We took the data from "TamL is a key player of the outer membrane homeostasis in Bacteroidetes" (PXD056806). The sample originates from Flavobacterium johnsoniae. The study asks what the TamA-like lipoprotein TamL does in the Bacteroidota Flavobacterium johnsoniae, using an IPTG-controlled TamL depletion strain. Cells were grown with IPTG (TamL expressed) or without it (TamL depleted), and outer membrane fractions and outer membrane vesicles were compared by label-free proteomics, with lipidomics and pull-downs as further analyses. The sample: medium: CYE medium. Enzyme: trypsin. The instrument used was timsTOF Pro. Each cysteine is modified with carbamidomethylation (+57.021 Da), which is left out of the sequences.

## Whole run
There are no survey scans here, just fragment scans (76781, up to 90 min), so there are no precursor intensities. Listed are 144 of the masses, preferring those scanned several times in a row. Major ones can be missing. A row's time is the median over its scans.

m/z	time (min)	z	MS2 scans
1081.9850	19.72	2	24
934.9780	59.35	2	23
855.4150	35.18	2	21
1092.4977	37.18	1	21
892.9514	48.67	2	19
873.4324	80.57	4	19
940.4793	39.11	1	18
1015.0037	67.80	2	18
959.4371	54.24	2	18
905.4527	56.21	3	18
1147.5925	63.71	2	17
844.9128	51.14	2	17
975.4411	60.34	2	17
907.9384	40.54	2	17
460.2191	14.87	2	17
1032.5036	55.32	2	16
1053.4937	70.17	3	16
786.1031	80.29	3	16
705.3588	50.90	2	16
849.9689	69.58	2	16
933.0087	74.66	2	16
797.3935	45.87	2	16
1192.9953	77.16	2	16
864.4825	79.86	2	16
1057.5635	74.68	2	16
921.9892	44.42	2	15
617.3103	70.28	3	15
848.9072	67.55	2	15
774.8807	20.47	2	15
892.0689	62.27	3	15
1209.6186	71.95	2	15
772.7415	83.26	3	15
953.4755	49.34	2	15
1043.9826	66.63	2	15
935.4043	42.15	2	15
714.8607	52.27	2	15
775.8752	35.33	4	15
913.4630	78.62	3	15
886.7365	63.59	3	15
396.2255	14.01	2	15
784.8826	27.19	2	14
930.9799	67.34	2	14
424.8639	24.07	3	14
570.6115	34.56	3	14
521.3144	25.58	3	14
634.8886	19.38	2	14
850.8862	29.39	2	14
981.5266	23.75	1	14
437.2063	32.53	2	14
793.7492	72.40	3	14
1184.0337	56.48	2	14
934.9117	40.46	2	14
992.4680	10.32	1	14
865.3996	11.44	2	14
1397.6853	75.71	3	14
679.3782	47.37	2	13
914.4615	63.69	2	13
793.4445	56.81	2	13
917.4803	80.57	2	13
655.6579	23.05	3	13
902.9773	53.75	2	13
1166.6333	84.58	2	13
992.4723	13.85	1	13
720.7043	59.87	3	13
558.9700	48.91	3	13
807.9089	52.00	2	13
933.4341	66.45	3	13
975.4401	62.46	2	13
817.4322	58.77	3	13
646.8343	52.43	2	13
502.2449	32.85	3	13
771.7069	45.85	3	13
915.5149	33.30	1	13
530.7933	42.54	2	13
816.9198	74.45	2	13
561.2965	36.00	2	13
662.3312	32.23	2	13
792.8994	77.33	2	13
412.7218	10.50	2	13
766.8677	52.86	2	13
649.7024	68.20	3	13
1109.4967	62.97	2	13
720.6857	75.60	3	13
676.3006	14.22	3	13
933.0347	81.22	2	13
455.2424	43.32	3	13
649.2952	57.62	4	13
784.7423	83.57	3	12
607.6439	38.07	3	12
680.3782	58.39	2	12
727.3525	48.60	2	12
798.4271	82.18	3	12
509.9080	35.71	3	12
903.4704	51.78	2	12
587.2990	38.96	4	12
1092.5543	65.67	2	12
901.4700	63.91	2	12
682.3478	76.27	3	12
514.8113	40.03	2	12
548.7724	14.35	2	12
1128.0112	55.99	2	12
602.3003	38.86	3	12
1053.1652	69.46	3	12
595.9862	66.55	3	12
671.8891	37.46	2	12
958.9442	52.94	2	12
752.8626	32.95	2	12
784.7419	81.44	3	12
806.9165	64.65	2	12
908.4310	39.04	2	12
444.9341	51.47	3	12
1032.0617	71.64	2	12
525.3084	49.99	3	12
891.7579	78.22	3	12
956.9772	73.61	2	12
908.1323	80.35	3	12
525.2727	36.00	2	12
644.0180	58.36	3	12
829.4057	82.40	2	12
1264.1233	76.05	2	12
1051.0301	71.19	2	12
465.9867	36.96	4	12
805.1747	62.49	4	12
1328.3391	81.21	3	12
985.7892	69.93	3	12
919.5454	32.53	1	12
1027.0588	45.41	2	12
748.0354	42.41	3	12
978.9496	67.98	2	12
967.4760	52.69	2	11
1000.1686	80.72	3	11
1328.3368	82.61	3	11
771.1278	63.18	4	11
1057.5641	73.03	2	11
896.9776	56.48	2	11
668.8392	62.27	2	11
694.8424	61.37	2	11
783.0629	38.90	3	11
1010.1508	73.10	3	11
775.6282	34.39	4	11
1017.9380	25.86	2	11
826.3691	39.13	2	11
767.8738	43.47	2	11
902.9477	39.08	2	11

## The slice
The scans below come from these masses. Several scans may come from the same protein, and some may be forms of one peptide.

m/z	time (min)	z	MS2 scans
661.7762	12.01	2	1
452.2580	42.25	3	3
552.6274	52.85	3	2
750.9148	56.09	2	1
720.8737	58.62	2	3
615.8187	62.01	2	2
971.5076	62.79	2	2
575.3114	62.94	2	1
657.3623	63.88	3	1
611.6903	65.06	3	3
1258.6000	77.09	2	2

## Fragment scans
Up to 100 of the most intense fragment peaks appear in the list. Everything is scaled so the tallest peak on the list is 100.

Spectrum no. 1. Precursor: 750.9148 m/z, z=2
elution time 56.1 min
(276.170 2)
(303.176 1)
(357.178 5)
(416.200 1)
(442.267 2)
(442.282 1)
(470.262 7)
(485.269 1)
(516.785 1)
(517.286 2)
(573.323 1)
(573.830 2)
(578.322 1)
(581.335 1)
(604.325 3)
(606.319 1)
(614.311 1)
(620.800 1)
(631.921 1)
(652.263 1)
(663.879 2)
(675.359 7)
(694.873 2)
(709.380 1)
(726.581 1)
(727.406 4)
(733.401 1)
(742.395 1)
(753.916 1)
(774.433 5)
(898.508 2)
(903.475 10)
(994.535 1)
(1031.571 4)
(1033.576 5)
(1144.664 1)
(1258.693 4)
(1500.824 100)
Best hit: IENIKEVAGMIQR
Chance of being right: 99%
Other contenders: none found
From: Transcription-repair-coupling factor (mfd, A5FKM8)
Fragment annotation: prec at 1500.824, y8 at 903.475, y6 at 675.359, b4 at 470.262, b3 at 357.178, y7 at 774.433, y9 at 1031.571, b6 at 727.406, y11 at 1258.693, y5 at 604.325, a4 at 442.267, prec-NH3++ at 742.395, y2 at 303.176, b5-NH3 at 581.335, y10 at 1144.664

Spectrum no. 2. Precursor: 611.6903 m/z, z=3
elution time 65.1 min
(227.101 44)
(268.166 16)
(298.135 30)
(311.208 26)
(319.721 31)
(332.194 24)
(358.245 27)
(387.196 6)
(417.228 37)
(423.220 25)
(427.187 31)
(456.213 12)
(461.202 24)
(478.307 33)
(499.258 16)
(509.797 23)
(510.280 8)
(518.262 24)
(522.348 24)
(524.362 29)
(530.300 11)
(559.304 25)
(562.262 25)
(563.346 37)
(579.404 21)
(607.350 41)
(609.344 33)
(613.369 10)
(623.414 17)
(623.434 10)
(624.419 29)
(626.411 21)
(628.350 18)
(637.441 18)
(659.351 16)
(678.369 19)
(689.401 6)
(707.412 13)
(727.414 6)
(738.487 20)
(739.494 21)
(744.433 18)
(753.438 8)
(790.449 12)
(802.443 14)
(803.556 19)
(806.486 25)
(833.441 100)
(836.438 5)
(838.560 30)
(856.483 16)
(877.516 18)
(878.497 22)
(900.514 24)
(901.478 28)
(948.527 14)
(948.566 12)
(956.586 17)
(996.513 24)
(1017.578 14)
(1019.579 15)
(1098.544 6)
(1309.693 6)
Best hit: KKPAVIVTYPEALFEK
Chance of being right: 90%
Other contenders: none found
From: Transcription-repair-coupling factor (mfd, A5FKM8)
Fragment annotation: y7 at 833.441, y5 at 607.350, y7++ at 417.228, b5 at 524.362, y3 at 423.220, internal YPEA at 461.202, y8 at 996.513, b6 at 637.441, internal PAV at 268.166, y11 at 1309.693

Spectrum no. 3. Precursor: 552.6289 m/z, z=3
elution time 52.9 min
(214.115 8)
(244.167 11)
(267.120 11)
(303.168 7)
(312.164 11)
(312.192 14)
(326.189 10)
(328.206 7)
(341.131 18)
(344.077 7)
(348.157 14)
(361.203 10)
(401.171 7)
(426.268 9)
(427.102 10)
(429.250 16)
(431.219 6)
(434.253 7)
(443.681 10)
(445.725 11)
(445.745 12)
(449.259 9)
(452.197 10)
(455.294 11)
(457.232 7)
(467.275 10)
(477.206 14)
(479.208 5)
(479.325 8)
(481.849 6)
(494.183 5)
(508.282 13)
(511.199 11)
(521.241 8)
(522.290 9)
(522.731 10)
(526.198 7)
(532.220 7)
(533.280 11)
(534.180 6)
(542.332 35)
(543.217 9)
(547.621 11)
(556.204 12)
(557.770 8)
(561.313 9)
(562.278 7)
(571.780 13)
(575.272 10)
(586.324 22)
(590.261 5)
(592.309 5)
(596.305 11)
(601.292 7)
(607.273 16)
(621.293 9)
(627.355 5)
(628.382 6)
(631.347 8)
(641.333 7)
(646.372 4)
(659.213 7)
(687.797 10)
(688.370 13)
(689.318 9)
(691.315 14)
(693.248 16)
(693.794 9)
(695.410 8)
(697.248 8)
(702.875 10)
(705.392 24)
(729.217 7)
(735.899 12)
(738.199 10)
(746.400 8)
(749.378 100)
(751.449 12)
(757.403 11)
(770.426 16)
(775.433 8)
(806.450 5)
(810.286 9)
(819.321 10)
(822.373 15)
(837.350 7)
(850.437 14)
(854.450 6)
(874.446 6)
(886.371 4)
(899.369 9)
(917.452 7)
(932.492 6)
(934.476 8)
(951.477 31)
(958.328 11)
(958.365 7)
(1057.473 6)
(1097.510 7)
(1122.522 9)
Best hit: SKNVLYTTYDNLPK
Chance of being right: 99%
Other contenders: none found
From: Transcription-repair-coupling factor (mfd, A5FKM8)
Fragment annotation: y6 at 749.378, b5 at 542.332, y8 at 951.477, b6 at 705.392, y5 at 586.324, b4 at 429.250, y7 at 850.437, b6-NH3 at 688.370, y2 at 244.167, b3-H2O at 312.164, y9++ at 557.770, y9-NH3 at 1097.510, b7 at 806.450

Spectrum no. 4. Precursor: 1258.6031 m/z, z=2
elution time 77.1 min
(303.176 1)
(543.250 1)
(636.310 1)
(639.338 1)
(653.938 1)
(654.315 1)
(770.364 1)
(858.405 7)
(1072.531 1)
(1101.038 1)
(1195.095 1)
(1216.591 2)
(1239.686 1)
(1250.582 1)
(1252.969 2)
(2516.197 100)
Best hit: GAGDLLGGEQSGFINEIGFDTYQK
Chance of being right: 60%
Other contenders: none found
From: Transcription-repair-coupling factor (mfd, A5FKM8), if the peptide is right
Fragment annotation: prec at 2516.197, y7 at 858.405, y5-H2O at 636.310, b9 at 770.364, y5 at 654.315

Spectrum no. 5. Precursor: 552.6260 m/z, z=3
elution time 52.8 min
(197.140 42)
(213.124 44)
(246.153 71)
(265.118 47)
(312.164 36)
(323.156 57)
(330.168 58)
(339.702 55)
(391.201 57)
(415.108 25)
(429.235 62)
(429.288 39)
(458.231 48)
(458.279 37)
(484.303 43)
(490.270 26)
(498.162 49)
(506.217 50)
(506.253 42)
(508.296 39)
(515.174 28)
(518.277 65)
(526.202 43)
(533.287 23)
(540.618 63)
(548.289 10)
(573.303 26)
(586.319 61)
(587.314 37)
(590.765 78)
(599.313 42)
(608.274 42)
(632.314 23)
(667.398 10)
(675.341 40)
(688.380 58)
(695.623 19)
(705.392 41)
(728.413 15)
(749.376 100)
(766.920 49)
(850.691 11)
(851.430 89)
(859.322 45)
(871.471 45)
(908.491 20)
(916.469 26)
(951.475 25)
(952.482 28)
Same precursor as scan 3 and at about the same time. Recurring here: scan 3's b6, y5, y6 and y8.
Best hit: SKNVLYTTYDNLPK
Chance of being right: 60%
Other contenders: none found
From: Transcription-repair-coupling factor (mfd, A5FKM8), if the peptide is right
Fragment annotation: y6 at 749.376, y5 at 586.319, b6-NH3 at 688.380, b6 at 705.392, b3-H2O at 312.164, y8 M+1 at 952.482, y8 at 951.475

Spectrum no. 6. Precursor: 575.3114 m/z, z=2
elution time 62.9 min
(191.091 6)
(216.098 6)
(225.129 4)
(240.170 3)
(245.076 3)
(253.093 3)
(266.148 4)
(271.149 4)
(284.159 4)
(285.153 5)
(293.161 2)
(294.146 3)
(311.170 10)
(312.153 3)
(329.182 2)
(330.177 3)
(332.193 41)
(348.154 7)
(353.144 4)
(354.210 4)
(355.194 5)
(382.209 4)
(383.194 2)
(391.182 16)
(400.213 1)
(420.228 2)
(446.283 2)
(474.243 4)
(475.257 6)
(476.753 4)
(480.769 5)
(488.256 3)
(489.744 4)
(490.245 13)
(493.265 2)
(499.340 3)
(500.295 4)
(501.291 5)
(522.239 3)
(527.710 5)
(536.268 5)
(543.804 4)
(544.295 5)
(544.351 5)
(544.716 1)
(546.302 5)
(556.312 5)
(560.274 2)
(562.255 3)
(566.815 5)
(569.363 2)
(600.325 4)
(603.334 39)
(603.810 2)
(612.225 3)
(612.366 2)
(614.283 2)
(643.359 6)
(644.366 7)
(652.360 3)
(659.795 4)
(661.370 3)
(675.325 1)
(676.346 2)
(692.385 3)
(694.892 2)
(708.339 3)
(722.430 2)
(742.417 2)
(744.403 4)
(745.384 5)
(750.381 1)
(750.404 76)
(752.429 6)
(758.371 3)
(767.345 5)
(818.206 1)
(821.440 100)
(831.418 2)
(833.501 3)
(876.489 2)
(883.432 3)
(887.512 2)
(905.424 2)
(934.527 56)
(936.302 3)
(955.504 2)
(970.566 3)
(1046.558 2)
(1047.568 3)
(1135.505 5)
Best hit: NTIAFLVDEK
Chance of being right: 99%
Other contenders: none found
From: beta-N-acetylhexosaminidase (Fjoh_4808, A5FAG5)
Fragment annotation: y7 at 821.440, y6 at 750.404, y8 at 934.527, y5 at 603.334, y3 at 391.182, b3-H2O at 311.170, internal FLVD at 475.257, b2 at 216.098, b4-H2O at 382.209, b3-NH3 at 312.153, internal DE at 245.076, b3 at 329.182, b4-NH3 at 383.194, b7-NH3 at 742.417

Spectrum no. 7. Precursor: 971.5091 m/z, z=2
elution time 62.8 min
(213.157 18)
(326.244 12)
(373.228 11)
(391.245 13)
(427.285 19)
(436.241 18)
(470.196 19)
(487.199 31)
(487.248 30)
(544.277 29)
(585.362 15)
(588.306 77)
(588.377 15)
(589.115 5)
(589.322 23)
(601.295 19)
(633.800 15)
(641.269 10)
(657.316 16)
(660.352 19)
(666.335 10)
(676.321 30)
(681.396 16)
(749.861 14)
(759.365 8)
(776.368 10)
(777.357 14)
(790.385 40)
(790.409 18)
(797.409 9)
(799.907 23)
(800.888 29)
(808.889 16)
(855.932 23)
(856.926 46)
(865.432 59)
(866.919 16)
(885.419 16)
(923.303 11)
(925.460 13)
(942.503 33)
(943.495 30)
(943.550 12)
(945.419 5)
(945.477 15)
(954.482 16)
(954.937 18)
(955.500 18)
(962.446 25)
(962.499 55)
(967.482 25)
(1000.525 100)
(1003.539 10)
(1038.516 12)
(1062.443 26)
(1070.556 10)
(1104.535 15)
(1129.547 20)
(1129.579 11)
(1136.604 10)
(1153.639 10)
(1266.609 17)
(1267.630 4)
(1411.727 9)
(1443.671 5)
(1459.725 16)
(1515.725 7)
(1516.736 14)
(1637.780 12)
Best hit: IVITGTNNEPLMAGQDLR
Chance of being right: 50%
Other contenders: IVITGTNNEPLMAGQDIR (confidence 50%)
From: beta-N-acetylhexosaminidase (Fjoh_4808, A5FAG5)
Fragment annotation (top candidate): y9 at 1000.525, y5 at 588.306, y16++ at 865.432, prec-H2O++ at 962.499, y16-NH3++ at 856.926, y7 at 790.385, b2 at 213.157, b7-H2O at 681.396, y15++ at 808.889, b6 at 585.362, b9-NH3 at 925.460, b16-NH3 at 1637.780, b3 at 326.244, y10 at 1129.579, b14 at 1411.727, y14 at 1515.725

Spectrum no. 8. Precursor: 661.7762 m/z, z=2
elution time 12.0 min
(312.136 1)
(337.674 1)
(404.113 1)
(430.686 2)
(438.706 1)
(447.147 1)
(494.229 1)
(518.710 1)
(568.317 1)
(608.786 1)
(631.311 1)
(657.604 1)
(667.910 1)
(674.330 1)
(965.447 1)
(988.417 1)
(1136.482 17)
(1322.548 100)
Best hit: ADMESDRPMDR
Chance of being right: 90%
Other contenders: none found
From: Transcription-repair-coupling factor (mfd, A5FKM8)
Fragment annotation: prec at 1322.548, y9 at 1136.482, b4 at 447.147, y5++ at 337.674, y7++ at 438.706, y5 at 674.330, y8-H2O++ at 494.229, y8-NH3 at 988.417

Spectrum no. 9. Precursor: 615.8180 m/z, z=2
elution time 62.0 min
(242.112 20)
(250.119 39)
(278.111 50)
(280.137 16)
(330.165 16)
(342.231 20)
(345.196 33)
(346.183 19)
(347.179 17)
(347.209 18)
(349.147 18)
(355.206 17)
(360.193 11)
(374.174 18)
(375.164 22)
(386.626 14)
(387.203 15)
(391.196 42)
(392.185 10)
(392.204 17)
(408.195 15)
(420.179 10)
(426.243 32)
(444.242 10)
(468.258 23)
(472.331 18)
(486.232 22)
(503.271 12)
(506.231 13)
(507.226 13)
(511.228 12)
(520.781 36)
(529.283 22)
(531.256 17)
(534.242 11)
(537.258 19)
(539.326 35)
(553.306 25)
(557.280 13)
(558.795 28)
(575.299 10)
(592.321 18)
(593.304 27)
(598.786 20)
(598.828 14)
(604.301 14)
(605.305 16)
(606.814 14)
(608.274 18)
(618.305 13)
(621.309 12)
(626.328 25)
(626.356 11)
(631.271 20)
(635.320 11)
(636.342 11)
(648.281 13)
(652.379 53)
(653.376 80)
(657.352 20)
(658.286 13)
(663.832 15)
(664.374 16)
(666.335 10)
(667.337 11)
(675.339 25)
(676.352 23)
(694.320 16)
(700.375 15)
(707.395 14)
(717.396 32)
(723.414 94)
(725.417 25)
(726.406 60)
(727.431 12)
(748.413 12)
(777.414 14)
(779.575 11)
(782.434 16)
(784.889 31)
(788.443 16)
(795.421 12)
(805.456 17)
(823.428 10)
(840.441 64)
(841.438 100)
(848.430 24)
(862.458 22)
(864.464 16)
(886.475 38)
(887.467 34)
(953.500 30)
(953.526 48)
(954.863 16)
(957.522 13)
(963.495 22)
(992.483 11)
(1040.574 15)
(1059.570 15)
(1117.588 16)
Best hit: NYIDWLAAHK
Chance of being right: 99%
Other contenders: none found
From: beta-N-acetylhexosaminidase (Fjoh_4808, A5FAG5)
Fragment annotation: y7 at 840.441, b2 at 278.111, y8 at 953.526, b3 at 391.196, a2 at 250.119, y5 at 539.326, y4 at 426.243, y9++ at 558.795, y6 at 725.417, y8-H2O++ at 468.258, internal DWLA at 486.232, b3-NH3 at 374.174, y3 at 355.206, internal AAH at 280.137, prec-H2O++ at 606.814, b4 at 506.231, b9-NH3++ at 534.242

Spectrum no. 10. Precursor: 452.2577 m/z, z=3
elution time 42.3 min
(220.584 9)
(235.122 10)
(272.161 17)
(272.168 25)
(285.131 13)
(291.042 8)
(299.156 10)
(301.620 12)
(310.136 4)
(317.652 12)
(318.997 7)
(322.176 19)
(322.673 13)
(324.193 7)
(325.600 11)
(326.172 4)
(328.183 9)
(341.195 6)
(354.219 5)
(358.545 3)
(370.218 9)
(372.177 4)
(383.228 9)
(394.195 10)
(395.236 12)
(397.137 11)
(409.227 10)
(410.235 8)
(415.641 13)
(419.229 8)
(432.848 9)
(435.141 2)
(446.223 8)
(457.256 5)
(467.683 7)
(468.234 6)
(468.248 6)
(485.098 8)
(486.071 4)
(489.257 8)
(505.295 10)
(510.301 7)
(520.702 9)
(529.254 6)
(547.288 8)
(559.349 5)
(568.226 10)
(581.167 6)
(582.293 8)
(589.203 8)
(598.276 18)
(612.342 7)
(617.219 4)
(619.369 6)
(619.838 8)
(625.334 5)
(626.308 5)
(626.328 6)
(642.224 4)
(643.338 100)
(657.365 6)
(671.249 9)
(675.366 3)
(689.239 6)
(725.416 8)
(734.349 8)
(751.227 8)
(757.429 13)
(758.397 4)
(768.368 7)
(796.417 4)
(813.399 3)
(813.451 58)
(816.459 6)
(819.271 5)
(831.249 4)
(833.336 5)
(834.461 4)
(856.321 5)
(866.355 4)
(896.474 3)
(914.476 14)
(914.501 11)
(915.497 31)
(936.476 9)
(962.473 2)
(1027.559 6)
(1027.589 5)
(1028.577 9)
Best hit: IDVLTGIPHHPR
Chance of being right: 99%
Other contenders: none found
From: beta-N-acetylhexosaminidase (Fjoh_4808, A5FAG5)
Fragment annotation: y5 at 643.338, y7 at 813.451, y2 at 272.168, y5++ at 322.176, internal LTG at 272.161, y8 at 914.501, y9-H2O++ at 505.295, y3 at 409.227, b3 at 328.183, y11-H2O++ at 612.342, y4-NH3 at 529.254, y9 at 1027.589, y5-NH3 at 626.308, internal PHH at 372.177, y7-NH3 at 796.417, y8-H2O at 896.474

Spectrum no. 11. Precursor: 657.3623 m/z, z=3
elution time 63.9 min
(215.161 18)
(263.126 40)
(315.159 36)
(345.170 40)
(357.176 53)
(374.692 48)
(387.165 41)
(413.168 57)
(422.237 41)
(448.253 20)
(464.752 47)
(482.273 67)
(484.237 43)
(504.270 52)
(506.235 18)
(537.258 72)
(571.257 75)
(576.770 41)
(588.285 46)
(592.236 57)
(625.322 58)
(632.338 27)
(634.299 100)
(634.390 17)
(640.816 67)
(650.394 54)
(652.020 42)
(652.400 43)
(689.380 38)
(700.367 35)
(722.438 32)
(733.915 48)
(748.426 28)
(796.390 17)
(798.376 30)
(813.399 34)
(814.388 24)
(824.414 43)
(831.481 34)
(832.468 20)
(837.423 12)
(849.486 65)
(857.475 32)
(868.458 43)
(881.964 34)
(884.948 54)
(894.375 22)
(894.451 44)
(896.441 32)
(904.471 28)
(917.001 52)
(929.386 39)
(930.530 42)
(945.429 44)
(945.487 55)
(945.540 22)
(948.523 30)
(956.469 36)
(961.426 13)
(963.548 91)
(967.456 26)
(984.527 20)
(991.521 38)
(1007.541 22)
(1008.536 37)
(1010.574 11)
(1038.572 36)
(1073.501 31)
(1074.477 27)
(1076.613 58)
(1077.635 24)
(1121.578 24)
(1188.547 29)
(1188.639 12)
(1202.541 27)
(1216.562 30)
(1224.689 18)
Best hit: HAAPEQLFLNQASFIKR
Chance of being right: 99%
Other contenders: none found
From: Transcription-repair-coupling factor (mfd, A5FKM8)
Fragment annotation: b6 at 634.299, y8 at 963.548, y8++ at 482.273, y7 at 849.486, b11++ at 625.322, y9 at 1076.613, y5 at 650.394, b9++ at 504.270, y16++ at 917.001, b8 at 894.451, y7-H2O at 831.481, b10 at 1121.578, y8-H2O at 945.540, b9 at 1007.541, y7-NH3 at 832.468, b5 at 506.235

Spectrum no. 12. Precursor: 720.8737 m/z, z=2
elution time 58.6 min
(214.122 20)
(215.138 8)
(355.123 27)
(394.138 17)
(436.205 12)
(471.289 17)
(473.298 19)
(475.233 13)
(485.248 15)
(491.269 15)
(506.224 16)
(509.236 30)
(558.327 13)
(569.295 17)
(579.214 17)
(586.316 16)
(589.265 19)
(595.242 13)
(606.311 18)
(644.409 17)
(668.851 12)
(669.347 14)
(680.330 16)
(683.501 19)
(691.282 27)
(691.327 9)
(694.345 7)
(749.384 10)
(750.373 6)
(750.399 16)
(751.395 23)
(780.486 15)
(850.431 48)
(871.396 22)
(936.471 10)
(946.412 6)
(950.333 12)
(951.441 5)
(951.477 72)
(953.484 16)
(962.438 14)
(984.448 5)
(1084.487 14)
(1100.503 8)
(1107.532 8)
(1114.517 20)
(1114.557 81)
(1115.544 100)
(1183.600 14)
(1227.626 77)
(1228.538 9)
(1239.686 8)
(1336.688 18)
Compared with scan 3, this peptide measures about 215.13 Da lighter. Shared peaks include scan 3's y5, y6, y7 and y8. Moved by the same mass: that scan's b4 to 214.122 (b2 here).
Best hit: NVLYTTYDNLPK
Chance of being right: 99%
Other contenders: none found
From: Transcription-repair-coupling factor (mfd, A5FKM8)
Fragment annotation: y9 at 1114.557, y10 at 1227.626, y8 at 951.477, y7 at 850.431, b2 at 214.122, y4 at 471.289, y5-NH3 at 569.295, internal YDNL at 506.224, y5 at 586.316, b9 at 1084.487, y6 at 749.384

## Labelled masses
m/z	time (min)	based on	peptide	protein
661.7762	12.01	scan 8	ADMESDRPMDR	mfd
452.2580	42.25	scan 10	IDVLTGIPHHPR	beta-N-acetylhexosaminidase (A5FAG5)
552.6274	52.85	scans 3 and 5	SKNVLYTTYDNLPK	mfd
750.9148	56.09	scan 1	IENIKEVAGMIQR	mfd
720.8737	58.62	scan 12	NVLYTTYDNLPK	mfd
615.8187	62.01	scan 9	NYIDWLAAHK	beta-N-acetylhexosaminidase (A5FAG5)
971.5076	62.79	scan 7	IVITGTNNEPLMAGQDLR (I or L uncertain)	beta-N-acetylhexosaminidase (A5FAG5)
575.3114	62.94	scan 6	NTIAFLVDEK	beta-N-acetylhexosaminidase (A5FAG5)
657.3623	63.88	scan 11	HAAPEQLFLNQASFIKR	mfd
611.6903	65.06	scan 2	KKPAVIVTYPEALFEK	mfd
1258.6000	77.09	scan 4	GAGDLLGGEQSGFINEIGFDTYQK (uncertain)	mfd, if the peptide is right

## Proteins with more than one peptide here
- Scans 1, 2, 3, 8, 11 and 12: 6 peptides of Transcription-repair-coupling factor (mfd, A5FKM8). These scans cover residues 2-15, 117-132, 285-301, 575-585 and 780-792 of its 1121 residues. Scans 4 and 5 may belong here too.
- Scans 6, 7, 9 and 10: 4 peptides of beta-N-acetylhexosaminidase (Fjoh_4808, A5FAG5). These scans cover residues 83-92, 172-181, 762-773 and 814-831 of its 834 residues.